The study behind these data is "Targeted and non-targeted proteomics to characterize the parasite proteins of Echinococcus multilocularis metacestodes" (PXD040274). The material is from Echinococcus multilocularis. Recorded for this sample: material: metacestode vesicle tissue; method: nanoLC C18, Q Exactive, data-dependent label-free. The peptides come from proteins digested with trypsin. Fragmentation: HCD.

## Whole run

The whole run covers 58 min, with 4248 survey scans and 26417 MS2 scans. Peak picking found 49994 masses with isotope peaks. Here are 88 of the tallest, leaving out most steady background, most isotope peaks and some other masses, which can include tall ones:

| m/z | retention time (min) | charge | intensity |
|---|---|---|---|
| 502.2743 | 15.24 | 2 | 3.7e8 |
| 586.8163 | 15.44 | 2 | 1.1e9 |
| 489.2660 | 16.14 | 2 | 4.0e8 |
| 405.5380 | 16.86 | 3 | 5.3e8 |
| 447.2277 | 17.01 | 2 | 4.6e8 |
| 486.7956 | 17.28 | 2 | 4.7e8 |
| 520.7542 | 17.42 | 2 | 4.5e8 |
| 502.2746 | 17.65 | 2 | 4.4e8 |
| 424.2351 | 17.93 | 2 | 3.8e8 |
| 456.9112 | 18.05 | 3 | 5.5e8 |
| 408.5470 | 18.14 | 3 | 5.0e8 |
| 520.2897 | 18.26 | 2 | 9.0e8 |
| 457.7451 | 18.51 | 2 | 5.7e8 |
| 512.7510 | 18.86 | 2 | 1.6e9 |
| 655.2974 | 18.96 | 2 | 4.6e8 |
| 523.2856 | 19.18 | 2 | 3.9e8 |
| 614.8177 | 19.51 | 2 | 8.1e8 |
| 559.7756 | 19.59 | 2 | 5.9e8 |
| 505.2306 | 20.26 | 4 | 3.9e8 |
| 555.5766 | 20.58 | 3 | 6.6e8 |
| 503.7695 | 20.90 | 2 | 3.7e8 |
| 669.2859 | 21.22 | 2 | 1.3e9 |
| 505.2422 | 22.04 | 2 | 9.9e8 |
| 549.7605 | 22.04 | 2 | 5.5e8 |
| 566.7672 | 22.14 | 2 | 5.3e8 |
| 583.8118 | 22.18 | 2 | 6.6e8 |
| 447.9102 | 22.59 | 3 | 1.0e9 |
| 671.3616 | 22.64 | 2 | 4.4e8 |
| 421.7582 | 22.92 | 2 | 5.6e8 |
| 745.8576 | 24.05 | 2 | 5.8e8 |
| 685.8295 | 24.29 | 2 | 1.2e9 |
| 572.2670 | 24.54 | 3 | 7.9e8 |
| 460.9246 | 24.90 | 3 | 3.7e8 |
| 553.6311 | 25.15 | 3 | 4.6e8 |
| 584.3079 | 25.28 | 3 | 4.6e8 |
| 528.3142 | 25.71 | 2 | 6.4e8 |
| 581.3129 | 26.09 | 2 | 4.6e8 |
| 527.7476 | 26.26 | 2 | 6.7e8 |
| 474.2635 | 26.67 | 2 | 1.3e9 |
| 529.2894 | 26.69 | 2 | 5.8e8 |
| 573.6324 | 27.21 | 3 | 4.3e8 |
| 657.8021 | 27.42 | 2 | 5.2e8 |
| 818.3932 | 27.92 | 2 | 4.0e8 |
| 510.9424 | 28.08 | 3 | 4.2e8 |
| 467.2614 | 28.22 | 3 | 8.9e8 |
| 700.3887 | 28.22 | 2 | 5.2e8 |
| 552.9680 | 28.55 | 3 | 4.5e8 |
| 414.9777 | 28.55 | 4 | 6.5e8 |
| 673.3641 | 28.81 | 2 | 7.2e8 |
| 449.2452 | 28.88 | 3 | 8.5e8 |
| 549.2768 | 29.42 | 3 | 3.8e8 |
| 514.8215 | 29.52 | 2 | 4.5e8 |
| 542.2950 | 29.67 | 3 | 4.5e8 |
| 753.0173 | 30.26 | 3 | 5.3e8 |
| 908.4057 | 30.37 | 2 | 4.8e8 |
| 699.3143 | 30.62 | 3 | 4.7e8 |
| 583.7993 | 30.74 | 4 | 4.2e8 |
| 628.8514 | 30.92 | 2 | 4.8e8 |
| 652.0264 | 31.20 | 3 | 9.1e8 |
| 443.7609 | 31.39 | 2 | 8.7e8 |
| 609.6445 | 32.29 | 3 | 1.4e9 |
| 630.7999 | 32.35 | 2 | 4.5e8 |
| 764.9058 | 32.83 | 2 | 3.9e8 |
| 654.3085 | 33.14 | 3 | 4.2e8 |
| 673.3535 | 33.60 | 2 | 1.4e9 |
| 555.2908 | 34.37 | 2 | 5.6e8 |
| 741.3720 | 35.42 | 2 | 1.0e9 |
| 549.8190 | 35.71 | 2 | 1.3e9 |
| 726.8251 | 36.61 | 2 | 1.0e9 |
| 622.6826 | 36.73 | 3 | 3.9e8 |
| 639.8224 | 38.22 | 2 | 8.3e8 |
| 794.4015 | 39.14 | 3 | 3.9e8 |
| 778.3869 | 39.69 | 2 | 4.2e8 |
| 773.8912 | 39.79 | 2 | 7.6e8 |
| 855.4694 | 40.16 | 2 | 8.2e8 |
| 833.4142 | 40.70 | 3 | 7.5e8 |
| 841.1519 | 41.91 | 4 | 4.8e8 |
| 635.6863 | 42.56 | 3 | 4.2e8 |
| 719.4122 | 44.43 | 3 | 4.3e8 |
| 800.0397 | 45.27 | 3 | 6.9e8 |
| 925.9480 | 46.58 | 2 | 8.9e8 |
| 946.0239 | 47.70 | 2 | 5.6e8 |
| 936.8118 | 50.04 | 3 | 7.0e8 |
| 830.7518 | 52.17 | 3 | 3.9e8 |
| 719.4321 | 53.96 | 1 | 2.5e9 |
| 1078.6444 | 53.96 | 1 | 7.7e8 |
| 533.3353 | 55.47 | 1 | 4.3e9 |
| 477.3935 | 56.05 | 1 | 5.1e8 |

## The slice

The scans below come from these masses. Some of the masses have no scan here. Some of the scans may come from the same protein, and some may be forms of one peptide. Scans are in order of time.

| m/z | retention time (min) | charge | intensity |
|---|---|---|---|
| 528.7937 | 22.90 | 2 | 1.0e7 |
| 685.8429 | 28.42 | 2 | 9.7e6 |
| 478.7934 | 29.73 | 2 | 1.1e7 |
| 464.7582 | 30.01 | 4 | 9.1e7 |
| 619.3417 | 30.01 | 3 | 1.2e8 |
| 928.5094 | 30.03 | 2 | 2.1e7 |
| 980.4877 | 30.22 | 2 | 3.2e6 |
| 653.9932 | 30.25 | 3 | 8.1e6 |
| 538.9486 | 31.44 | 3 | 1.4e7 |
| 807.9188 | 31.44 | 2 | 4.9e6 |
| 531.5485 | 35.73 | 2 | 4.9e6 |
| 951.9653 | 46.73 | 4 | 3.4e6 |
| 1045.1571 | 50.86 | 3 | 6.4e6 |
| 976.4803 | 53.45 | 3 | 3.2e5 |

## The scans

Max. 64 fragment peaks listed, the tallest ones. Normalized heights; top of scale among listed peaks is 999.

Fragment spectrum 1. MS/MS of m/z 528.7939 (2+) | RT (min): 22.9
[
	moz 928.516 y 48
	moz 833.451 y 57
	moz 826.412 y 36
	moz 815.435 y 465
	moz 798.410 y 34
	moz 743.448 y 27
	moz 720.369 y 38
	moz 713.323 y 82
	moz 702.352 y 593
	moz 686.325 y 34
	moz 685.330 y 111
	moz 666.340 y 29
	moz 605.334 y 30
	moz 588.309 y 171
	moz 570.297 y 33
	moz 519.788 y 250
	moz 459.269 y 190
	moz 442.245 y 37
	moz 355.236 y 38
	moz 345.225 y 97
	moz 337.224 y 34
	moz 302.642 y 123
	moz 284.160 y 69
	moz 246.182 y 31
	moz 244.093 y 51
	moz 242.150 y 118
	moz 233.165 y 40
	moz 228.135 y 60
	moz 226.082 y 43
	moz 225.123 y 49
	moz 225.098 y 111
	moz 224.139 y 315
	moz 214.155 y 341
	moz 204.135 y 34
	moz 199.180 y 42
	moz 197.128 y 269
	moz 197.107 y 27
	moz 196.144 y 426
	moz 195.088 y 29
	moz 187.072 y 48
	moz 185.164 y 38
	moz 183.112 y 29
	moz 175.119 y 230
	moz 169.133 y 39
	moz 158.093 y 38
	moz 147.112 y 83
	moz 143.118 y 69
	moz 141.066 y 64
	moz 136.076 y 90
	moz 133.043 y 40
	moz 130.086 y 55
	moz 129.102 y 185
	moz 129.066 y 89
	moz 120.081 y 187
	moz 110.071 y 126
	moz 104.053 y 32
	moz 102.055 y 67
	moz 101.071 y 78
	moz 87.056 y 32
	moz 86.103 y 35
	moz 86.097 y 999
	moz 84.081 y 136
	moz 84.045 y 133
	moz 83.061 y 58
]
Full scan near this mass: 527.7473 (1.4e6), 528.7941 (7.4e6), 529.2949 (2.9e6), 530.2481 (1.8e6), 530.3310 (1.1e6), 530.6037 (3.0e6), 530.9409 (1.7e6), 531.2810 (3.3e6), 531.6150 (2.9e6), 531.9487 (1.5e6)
Annotated peaks: {"y1": 175.119, "y3": 345.225, "y4": 459.269, "y5": 588.309, "y6": 702.352, "y7": 815.435, "y8": 928.516, "b2": 242.150, "b3": 355.236, "y1-NH3": 158.093, "y4-NH3": 442.245, "y5-H2O": 570.297, "y6-NH3": 685.330, "y7-NH3": 798.410, "b2-H2O": 224.139, "b2-NH3": 225.123, "b3-H2O": 337.224, "a1": 101.071, "a2": 214.155, "parent-H2O²⁺": 519.788, "internal NE-H2O": 226.082, "internal IN": 228.135, "internal NE": 244.093, "imm(E-H2O)": 84.045, "imm(L/I)": 86.097, "imm(N)": 87.056, "imm(E)": 102.055}
Suggested sequence: QLINENGLR - near certain
Protein: Methionine aminopeptidase 2 (EmuJ_000820900, A0A068YEH4)

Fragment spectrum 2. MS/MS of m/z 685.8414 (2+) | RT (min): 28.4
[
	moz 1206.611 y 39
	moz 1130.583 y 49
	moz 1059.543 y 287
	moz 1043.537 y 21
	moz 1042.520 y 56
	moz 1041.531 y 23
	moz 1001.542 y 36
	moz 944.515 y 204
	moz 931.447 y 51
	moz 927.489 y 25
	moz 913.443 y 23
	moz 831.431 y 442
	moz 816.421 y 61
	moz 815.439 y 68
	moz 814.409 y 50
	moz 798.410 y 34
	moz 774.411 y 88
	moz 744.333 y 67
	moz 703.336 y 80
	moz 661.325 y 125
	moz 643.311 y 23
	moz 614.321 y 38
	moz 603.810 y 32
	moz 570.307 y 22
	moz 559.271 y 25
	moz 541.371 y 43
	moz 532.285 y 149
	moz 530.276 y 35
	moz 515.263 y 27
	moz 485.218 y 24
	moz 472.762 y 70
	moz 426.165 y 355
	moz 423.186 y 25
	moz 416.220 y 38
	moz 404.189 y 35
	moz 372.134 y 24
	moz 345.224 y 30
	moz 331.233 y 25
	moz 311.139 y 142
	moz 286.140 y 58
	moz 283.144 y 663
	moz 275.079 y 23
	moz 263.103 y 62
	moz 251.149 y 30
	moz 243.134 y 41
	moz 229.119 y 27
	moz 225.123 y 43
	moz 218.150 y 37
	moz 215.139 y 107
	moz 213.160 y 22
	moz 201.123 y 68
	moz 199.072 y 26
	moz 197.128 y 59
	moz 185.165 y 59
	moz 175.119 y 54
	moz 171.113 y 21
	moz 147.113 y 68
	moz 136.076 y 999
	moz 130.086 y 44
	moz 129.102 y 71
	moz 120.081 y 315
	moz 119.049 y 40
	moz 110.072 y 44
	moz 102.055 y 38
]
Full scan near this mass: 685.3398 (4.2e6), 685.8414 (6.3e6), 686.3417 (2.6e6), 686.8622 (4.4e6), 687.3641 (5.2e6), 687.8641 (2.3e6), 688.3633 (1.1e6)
Annotated peaks: {"y1": 147.113, "y4": 532.285, "y5": 661.325, "y6": 774.411, "y7": 831.431, "y7²⁺": 416.220, "y8": 944.515, "y8²⁺": 472.762, "y9": 1059.543, "y9²⁺": 530.276, "y10": 1206.611, "y10²⁺": 603.810, "b2": 311.139, "b3": 426.165, "y1-H2O": 129.102, "y1-NH3": 130.086, "y5-H2O": 643.311, "y7-NH3": 814.409, "y8-NH3": 927.489, "y9-H2O": 1041.531, "y9-NH3": 1042.520, "a2": 283.144, "internal LG": 171.113, "internal DL-CO": 201.123, "internal LE-CO": 215.139, "internal LE-H2O": 225.123, "internal DL": 229.119, "internal LE": 243.134, "internal FD": 263.103, "internal DLG": 286.140, "imm(E)": 102.055, "imm(F)": 120.081, "imm(Y)": 136.076}
Suggested sequence: YFDLGLENRDK at M+1 - near certain
Protein: Isocitrate dehydrogenase [NADP] (EmuJ_001068500, A0A068YDW6)

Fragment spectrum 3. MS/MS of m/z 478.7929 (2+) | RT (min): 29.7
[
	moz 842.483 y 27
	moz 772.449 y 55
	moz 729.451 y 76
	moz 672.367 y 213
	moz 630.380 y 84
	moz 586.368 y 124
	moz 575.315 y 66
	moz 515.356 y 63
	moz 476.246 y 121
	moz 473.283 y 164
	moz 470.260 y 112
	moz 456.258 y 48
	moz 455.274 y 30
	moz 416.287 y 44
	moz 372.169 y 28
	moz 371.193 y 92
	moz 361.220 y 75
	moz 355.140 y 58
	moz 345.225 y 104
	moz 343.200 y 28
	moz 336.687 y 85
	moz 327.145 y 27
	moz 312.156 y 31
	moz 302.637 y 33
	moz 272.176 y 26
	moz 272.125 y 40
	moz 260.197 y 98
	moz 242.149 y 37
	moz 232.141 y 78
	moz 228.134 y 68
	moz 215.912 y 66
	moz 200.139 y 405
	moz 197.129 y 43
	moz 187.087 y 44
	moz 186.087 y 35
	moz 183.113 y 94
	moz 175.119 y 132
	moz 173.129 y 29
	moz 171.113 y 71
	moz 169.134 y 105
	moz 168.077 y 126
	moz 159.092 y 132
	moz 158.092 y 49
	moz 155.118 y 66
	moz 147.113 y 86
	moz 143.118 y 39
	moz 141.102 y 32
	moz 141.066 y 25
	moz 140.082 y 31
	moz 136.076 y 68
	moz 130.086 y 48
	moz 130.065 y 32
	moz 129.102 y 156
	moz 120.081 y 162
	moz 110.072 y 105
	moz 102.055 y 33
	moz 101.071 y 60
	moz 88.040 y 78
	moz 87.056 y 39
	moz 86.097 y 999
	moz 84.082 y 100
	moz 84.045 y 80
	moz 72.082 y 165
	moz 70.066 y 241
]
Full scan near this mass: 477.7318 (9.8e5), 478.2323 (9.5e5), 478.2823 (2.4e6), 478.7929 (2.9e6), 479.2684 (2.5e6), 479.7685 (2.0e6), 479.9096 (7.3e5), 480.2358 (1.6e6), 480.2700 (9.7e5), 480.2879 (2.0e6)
Annotated peaks: {"y1": 147.113, "y2": 260.197, "y4": 416.287, "y5": 515.356, "y6": 630.380, "y7": 729.451, "b2": 228.134, "y1-H2O": 129.102, "y1-NH3": 130.086, "a1": 87.056, "a2": 200.139, "internal DVG": 272.125, "internal VDVG": 371.193, "imm(V)": 72.082, "imm(K-NH3)": 84.082, "imm(L/I)": 86.097, "imm(D)": 88.040}
Suggested sequence: NLVDVGVIK - near certain
Protein: Methionine aminopeptidase 2 (EmuJ_000820900, A0A068YEH4)
Probably mixed in: QGWIQLGR (2+, m/z 479.27): y1 175.119, b2 186.087, y2 232.141, y3 345.225, b3 372.169, y4 473.283, y5 586.368, y6 772.449

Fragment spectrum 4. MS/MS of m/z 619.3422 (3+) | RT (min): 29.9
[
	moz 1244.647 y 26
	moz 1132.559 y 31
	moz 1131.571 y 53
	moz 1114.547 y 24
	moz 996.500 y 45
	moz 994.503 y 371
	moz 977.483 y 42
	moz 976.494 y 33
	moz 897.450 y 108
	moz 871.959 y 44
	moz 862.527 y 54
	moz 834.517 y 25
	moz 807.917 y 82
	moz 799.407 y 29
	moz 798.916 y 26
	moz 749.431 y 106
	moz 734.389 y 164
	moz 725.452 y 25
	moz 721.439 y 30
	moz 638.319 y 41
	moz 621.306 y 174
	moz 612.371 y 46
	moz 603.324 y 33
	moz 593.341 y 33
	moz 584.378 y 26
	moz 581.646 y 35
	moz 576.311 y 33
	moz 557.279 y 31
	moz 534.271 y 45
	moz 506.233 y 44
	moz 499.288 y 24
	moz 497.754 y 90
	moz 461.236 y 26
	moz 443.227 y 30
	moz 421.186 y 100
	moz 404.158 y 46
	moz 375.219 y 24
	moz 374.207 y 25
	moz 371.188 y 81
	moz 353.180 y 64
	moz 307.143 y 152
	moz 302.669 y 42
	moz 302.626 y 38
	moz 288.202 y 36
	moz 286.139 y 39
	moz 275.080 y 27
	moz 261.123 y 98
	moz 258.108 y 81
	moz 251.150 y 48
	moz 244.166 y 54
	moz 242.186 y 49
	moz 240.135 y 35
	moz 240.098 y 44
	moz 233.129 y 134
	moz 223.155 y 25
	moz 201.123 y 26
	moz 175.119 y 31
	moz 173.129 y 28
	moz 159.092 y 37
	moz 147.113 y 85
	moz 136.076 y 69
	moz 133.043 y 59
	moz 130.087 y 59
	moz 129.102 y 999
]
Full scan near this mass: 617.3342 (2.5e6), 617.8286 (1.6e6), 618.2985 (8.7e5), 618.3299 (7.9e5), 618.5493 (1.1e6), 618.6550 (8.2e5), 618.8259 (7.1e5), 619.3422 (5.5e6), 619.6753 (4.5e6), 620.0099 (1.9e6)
Annotated peaks: {"y1": 147.113, "y2": 307.143, "y3": 421.186, "y4": 534.271, "y5": 621.306, "y6": 734.389, "y7": 897.450, "y8": 994.503, "y8²⁺": 497.754, "y9": 1131.571, "y10": 1244.647, "y13²⁺": 807.917, "y14²⁺": 871.959, "y14³⁺": 581.646, "b2": 242.186, "b4": 499.288, "b5": 612.371, "b6": 725.452, "y1-H2O": 129.102, "y1-NH3": 130.087, "y3-NH3": 404.158, "y8-H2O": 976.494, "y8-NH3": 977.483, "y9-H2O²⁺": 557.279, "y13-H2O²⁺": 798.916, "y13-NH3²⁺": 799.407, "a5": 584.378, "internal LS-CO": 173.129, "internal LS": 201.123, "internal LH-CO": 223.155, "internal PY-CO": 233.129, "internal EQ-H2O": 240.098, "internal LH": 251.150, "internal EQ": 258.108, "internal PY": 261.123, "internal NC[+57.0215]": 275.080, "internal PYL": 374.207, "internal PYLS": 461.236, "imm(C(cam))": 133.043, "imm(Y)": 136.076}
Suggested sequence: IKEQLLHPYLSLNC[+57.0215]K - near certain
Protein: Isocitrate dehydrogenase [NADP] (EmuJ_001068500, A0A068YDW6)

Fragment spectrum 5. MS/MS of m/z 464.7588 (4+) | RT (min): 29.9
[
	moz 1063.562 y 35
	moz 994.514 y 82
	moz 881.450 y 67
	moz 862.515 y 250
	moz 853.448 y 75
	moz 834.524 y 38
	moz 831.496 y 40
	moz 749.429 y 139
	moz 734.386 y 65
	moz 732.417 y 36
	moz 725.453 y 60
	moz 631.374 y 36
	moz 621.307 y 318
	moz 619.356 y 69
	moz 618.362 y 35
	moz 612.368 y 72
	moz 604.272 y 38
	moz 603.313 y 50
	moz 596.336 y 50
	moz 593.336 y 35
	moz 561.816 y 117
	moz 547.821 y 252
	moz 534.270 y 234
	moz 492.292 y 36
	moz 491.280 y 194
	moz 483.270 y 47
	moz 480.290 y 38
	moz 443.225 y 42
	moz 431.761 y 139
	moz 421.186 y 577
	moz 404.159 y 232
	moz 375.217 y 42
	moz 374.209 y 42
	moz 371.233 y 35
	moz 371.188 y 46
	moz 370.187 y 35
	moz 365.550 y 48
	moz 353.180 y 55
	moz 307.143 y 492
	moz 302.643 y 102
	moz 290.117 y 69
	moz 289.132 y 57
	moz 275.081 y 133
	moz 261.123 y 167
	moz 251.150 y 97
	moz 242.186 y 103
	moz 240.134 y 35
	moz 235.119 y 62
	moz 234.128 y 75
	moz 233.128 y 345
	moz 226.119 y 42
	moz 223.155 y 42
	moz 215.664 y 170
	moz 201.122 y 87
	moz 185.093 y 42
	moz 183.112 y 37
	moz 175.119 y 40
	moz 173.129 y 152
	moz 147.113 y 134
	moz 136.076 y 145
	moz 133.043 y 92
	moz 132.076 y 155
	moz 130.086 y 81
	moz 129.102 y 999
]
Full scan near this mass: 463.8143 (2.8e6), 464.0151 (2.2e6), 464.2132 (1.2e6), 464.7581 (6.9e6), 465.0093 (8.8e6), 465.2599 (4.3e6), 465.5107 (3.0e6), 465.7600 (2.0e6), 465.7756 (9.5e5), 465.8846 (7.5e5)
The same neutral mass as scan 4, at another charge and at about the same time. Shared peaks include scan 4's b6, y1, y2, y3, y4, y5, y6 and y8.
Annotated peaks: {"y1": 147.113, "y2": 307.143, "y3": 421.186, "y4": 534.270, "y5": 621.307, "y6": 734.386, "y8": 994.514, "b2": 242.186, "b3": 371.233, "b5": 612.368, "b6": 725.453, "b7": 862.515, "b7²⁺": 431.761, "b8²⁺": 480.290, "b9²⁺": 561.816, "b10²⁺": 618.362, "y1-H2O": 129.102, "y1-NH3": 130.086, "y2-H2O": 289.132, "y2-NH3": 290.117, "y3-NH3": 404.159, "y5-NH3": 604.272, "y5-NH3²⁺": 302.643, "a7": 834.524, "internal LS-CO": 173.129, "internal LS-H2O": 183.112, "internal LS": 201.122, "internal LH-CO": 223.155, "internal PY-CO": 233.128, "internal HP": 235.119, "internal LH": 251.150, "internal PY": 261.123, "internal NC[+57.0215]": 275.081, "internal PYL": 374.209, "internal QLLH": 492.292, "imm(C(cam))": 133.043, "imm(Y)": 136.076}
Suggested sequence: IKEQLLHPYLSLNC[+57.0215]K - near certain
Protein: Isocitrate dehydrogenase [NADP] (EmuJ_001068500, A0A068YDW6)

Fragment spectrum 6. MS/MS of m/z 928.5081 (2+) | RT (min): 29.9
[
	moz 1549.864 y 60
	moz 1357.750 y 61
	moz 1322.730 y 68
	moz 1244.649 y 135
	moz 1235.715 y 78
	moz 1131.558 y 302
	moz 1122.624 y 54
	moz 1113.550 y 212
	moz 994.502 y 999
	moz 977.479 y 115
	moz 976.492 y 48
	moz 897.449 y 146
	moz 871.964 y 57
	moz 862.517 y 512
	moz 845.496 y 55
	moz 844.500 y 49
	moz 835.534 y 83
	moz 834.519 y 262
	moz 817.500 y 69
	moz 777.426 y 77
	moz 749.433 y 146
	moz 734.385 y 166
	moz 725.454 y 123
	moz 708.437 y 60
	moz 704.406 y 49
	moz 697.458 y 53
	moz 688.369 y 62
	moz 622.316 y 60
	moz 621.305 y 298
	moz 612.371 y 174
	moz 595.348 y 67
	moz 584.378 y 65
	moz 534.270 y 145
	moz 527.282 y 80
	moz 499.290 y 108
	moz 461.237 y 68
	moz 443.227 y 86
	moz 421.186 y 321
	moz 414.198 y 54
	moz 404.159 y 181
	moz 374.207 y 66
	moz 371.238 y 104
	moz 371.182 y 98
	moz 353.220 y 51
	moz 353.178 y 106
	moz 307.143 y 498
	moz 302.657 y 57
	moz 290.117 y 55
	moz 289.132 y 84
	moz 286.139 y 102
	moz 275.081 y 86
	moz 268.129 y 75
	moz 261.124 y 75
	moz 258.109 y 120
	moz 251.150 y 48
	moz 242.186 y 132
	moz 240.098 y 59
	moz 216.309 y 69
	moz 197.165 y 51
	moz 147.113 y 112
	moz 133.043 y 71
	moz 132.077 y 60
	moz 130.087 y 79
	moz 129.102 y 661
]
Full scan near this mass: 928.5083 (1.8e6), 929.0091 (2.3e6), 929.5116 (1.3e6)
The same neutral mass as scan 4, at another charge and at about the same time. Shared peaks include that scan's y4, y5, y6, y7, y8, y9, y10 and y14²⁺.
Annotated peaks: {"y1": 147.113, "y2": 307.143, "y3": 421.186, "y4": 534.270, "y5": 621.305, "y6": 734.385, "y7": 897.449, "y8": 994.502, "y9": 1131.558, "y10": 1244.649, "y14²⁺": 871.964, "b2": 242.186, "b4": 499.290, "b5": 612.371, "b6": 725.454, "b7": 862.517, "b9": 1122.624, "b10": 1235.715, "b13": 1549.864, "y1-H2O": 129.102, "y1-NH3": 130.087, "y2-H2O": 289.132, "y2-NH3": 290.117, "y3-NH3": 404.159, "y8-H2O": 976.492, "y8-NH3": 977.479, "y9-H2O": 1113.550, "b3-H2O": 353.220, "b5-NH3": 595.348, "b7-H2O": 844.500, "b7-NH3": 845.496, "a5": 584.378, "a6": 697.458, "a7": 834.519, "internal EQ-H2O": 240.098, "internal LH": 251.150, "internal EQ": 258.109, "internal PY": 261.124, "internal NC[+57.0215]": 275.081, "internal PYL": 374.207, "internal PYLS": 461.237, "internal PYLSLN": 688.369, "imm(C(cam))": 133.043}
Suggested sequence: IKEQLLHPYLSLNC[+57.0215]K - near certain
Protein: Isocitrate dehydrogenase [NADP] (EmuJ_001068500, A0A068YDW6)

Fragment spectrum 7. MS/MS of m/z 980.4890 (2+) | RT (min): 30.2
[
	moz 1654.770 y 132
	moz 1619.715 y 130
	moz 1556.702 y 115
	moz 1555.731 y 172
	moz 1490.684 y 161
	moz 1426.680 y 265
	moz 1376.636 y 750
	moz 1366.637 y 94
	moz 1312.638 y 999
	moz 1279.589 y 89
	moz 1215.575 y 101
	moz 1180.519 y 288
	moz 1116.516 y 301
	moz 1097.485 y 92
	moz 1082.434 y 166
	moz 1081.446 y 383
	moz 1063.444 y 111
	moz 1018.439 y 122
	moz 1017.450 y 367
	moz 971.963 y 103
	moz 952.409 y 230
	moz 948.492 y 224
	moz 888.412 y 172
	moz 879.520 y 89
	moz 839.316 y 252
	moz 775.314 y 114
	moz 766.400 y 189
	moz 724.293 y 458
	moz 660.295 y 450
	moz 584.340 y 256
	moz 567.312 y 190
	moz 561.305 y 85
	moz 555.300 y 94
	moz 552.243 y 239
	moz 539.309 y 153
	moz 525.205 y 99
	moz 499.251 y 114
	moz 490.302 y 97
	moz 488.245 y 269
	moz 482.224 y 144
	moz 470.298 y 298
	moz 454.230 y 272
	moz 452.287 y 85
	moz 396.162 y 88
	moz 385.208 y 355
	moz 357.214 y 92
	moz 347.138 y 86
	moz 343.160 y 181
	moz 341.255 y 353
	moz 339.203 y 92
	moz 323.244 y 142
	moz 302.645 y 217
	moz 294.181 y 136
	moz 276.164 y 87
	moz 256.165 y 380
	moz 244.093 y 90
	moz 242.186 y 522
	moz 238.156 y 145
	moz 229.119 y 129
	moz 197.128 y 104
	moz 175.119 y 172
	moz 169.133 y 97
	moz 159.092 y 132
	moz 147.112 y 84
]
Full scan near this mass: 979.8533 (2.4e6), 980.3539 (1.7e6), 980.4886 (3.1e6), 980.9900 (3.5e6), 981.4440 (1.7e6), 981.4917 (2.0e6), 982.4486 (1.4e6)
Annotated peaks: {"y1": 175.119, "y2": 276.164, "y4": 552.243, "y6": 724.293, "y7": 839.316, "y8": 952.409, "y9": 1081.446, "y10": 1180.519, "y11": 1279.589, "y12": 1376.636, "y13": 1490.684, "y14": 1619.715, "b2": 242.186, "b3": 341.255, "b4": 470.298, "b5": 584.340, "b8": 879.520, "y4-CH4SO": 488.245, "y6-CH4SO": 660.295, "y9-CH4SO": 1017.450, "y9-H2O": 1063.444, "y10-CH4SO": 1116.516, "y12-CH4SO": 1312.638, "y13-CH4SO": 1426.680, "y14-CH4SO": 1555.731, "b3-H2O": 323.244, "b4-H2O": 452.287, "b5-NH3": 567.312, "parent-CH4SO²⁺": 948.492, "parent-NH3²⁺": 971.963, "internal PV-CO": 169.133, "internal PV": 197.128, "internal VE": 229.119, "internal EN": 244.093, "internal KVE-H2O": 339.203, "internal VEN": 343.160, "internal KVE": 357.214}
Suggested sequence: IKVENPVVELDGDEM[+15.9949]TR - near certain
Protein: Isocitrate dehydrogenase [NADP] (EmuJ_001068500, A0A068YDW6)

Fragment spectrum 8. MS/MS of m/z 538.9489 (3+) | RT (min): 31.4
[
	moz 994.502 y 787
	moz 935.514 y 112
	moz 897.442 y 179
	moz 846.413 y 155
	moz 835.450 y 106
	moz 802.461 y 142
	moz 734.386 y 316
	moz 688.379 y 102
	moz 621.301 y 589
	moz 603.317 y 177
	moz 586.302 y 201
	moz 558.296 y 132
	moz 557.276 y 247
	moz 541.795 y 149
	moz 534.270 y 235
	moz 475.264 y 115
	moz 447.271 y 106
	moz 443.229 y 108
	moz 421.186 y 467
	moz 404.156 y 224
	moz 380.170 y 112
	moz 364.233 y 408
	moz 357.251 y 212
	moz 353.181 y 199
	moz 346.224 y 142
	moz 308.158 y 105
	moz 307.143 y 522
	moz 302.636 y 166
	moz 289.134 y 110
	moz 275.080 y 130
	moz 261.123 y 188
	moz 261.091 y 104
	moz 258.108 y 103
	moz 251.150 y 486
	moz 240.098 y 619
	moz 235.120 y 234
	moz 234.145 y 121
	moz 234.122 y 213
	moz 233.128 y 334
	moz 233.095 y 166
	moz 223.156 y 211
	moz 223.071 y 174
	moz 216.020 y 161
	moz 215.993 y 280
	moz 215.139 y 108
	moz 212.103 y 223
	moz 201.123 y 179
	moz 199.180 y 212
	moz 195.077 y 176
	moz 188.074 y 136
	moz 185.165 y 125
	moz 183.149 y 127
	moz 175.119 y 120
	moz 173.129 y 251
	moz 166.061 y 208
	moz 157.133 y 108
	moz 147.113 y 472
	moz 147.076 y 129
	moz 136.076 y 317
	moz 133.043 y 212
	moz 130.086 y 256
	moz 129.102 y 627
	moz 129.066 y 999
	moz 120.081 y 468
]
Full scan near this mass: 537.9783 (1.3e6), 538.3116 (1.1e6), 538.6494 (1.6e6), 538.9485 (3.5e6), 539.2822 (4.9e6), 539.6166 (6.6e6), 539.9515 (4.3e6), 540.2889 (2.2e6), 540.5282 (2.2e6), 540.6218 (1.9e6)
Compared with scan 6, the neutral mass is about 241.18 Da lighter. The peaks in common include that scan's y1, y2, y3, y4, y5, y6, y7 and y8. Shifted by that mass: that scan's b4 to 258.108 (b2 here).
Annotated peaks: {"y1": 147.113, "y2": 307.143, "y3": 421.186, "y4": 534.270, "y5": 621.301, "y6": 734.386, "y7": 897.442, "y8": 994.502, "b2": 258.108, "y1-H2O": 129.102, "y1-NH3": 130.086, "y2-H2O": 289.134, "y3-NH3": 404.156, "y9-H2O²⁺": 557.276, "b2-H2O": 240.098, "b3-H2O": 353.181, "internal LLH": 364.233, "imm(C(cam))": 133.043, "imm(Y)": 136.076}
Suggested sequence: EQLLHPYLSLNC[+57.0215]K - near certain
Protein: Isocitrate dehydrogenase [NADP] (EmuJ_001068500, A0A068YDW6)

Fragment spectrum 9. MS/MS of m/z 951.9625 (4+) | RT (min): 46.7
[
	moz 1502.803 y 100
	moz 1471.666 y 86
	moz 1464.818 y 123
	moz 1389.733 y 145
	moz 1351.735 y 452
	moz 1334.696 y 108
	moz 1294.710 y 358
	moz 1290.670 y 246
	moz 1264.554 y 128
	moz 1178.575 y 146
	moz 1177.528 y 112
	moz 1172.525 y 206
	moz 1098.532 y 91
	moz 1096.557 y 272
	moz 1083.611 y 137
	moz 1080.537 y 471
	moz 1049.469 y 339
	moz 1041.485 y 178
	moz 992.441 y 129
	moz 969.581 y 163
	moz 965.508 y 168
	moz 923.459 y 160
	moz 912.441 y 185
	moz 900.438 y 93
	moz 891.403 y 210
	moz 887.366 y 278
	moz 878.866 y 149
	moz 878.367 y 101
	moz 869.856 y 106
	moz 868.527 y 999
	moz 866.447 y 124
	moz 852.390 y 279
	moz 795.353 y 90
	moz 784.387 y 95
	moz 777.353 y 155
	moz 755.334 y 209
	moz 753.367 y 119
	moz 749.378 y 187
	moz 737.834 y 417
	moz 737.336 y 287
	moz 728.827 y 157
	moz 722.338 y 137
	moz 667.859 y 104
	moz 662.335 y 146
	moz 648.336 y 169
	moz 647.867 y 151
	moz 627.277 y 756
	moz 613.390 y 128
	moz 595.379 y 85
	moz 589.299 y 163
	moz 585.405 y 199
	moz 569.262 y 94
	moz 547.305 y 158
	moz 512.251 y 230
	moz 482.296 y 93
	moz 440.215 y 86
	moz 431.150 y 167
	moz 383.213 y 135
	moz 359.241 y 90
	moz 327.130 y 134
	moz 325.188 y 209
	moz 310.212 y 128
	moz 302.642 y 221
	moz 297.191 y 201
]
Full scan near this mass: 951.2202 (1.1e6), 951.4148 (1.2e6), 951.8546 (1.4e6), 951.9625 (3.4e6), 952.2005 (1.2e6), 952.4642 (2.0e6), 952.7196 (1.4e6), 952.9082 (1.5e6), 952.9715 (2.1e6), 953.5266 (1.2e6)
Annotated peaks: {"y6": 648.336, "y7": 749.378, "y8": 912.441, "y9": 1041.485, "y10": 1172.525, "y13": 1471.666, "b3-H2O": 327.130, "b7-NH3": 722.338}
Suggested sequence: QTDPPTVPIC[+57.0215]HLYPNKDFPLGEIMEYTSLTDGR - toss-up
Protein: Methionine aminopeptidase 2 (EmuJ_000820900, A0A068YEH4), if the peptide is right

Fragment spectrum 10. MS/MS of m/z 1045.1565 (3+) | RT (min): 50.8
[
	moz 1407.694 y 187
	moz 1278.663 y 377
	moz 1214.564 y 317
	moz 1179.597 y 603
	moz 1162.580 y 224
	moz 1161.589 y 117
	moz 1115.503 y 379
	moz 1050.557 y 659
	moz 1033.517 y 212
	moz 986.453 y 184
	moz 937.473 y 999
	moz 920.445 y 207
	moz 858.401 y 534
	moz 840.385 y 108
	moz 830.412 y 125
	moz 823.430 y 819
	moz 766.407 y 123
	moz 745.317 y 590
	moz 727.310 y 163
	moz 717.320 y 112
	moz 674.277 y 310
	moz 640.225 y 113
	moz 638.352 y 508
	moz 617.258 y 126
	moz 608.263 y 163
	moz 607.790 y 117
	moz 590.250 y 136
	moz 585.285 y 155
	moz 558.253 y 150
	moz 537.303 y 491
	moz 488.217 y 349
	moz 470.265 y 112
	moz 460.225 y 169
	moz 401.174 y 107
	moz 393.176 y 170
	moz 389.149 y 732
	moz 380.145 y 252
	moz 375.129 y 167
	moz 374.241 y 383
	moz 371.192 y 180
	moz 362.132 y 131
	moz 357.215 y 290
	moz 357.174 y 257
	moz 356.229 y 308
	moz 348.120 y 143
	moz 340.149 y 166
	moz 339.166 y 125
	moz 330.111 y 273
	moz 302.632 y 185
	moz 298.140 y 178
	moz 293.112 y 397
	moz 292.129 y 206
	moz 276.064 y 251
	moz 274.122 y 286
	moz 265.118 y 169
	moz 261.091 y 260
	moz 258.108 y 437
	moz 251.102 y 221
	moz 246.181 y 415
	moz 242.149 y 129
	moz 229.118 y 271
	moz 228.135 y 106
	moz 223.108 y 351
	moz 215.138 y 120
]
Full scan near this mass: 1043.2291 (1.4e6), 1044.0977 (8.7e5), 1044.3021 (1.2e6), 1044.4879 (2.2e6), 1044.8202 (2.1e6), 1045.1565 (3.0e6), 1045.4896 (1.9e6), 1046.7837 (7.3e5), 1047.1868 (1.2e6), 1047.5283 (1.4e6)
Annotated peaks: {"y2": 246.181, "y3": 374.241, "y4": 537.303, "y5": 638.352, "y6": 766.407, "y7": 823.430, "y8": 937.473, "y9": 1050.557, "y10": 1179.597, "y11": 1278.663, "b2": 274.122, "b3": 389.149, "b4": 488.217, "b6": 674.277, "b7": 745.317, "b8": 858.401, "b9": 986.453, "b10": 1115.503, "b11": 1214.564, "y3-H2O": 356.229, "y3-NH3": 357.215, "y8-NH3": 920.445, "y10-H2O": 1161.589, "y10-NH3": 1162.580, "b7-H2O": 727.310, "b8-H2O": 840.385, "a4": 460.225, "a7": 717.320, "a8": 830.412, "internal SY-CO": 223.108, "internal LN": 228.135, "internal EV": 229.118, "internal IQ": 242.149, "internal SY": 251.102, "internal QE": 258.108, "internal ME": 261.091, "internal TY": 265.118, "internal C[+57.0215]D": 276.064, "internal YQ": 292.129, "internal YE": 293.112, "internal MES-H2O": 330.111, "internal QEV-H2O": 339.166, "internal MES": 348.120, "internal QEV": 357.174, "internal ESY-H2O": 362.132, "internal IQE": 371.192, "internal ESY": 380.145, "internal QTY": 393.176}
Suggested sequence: LC[+57.0215]DVGEAIQEVMESYEVELNGQTYQVK at M+2 - near certain
Protein: Methionine aminopeptidase 2 (EmuJ_000820900, A0A068YEH4)

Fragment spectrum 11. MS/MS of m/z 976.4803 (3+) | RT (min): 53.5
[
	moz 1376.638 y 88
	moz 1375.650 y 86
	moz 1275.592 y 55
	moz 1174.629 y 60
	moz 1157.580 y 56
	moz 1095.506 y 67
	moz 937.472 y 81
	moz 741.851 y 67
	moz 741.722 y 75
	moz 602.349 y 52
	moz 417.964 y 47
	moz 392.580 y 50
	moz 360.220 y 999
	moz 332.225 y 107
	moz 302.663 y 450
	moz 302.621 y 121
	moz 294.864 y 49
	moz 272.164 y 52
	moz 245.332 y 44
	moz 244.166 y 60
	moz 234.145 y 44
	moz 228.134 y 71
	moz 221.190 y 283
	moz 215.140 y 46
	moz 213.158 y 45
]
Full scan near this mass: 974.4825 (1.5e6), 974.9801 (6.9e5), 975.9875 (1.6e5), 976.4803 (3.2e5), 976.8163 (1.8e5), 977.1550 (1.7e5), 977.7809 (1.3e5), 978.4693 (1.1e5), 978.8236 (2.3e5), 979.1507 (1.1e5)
Annotated peaks: no ion series assigned
Suggested sequence: unassigned

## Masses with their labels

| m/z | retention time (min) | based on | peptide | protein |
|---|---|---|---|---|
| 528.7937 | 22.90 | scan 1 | QLINENGLR | Methionine aminopeptidase 2 (A0A068YEH4) |
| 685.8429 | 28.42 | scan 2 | YFDLGLENRDK at M+1 | Isocitrate dehydrogenase [NADP] (A0A068YDW6) |
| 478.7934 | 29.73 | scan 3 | NLVDVGVIK | Methionine aminopeptidase 2 (A0A068YEH4) |
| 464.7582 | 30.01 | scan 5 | IKEQLLHPYLSLNC[+57.0215]K | Isocitrate dehydrogenase [NADP] (A0A068YDW6) |
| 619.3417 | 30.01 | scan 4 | IKEQLLHPYLSLNC[+57.0215]K | Isocitrate dehydrogenase [NADP] (A0A068YDW6) |
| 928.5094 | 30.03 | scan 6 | IKEQLLHPYLSLNC[+57.0215]K | Isocitrate dehydrogenase [NADP] (A0A068YDW6) |
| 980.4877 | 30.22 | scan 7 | IKVENPVVELDGDEM[+15.9949]TR | Isocitrate dehydrogenase [NADP] (A0A068YDW6) |
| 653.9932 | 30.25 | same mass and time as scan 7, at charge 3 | IKVENPVVELDGDEM[+15.9949]TR | Isocitrate dehydrogenase [NADP] (A0A068YDW6) |
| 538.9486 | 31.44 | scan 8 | EQLLHPYLSLNC[+57.0215]K | Isocitrate dehydrogenase [NADP] (A0A068YDW6) |
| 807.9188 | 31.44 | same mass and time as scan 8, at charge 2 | EQLLHPYLSLNC[+57.0215]K | Isocitrate dehydrogenase [NADP] (A0A068YDW6) |
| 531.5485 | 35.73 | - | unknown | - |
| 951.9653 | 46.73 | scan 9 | QTDPPTVPIC[+57.0215]HLYPNKDFPLGEIMEYTSLTDGR (uncertain) | Methionine aminopeptidase 2 (A0A068YEH4), if the peptide is right |
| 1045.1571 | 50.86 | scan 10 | LC[+57.0215]DVGEAIQEVMESYEVELNGQTYQVK at M+2 | Methionine aminopeptidase 2 (A0A068YEH4) |
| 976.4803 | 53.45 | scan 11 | unknown | - |

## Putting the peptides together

- Scans 1, 3 and 10: 3 peptides of Methionine aminopeptidase 2 (EmuJ_000820900, A0A068YEH4). These scans cover residues 179-187, 270-296 and 407-415 of its 451 residues. Scan 9 may belong here too.
- Scans 2, 4, 5, 6, 7 and 8: 4 peptides of Isocitrate dehydrogenase [NADP] (EmuJ_001068500, A0A068YDW6). These scans cover residues 15-31 and 37-62 of its 419 residues.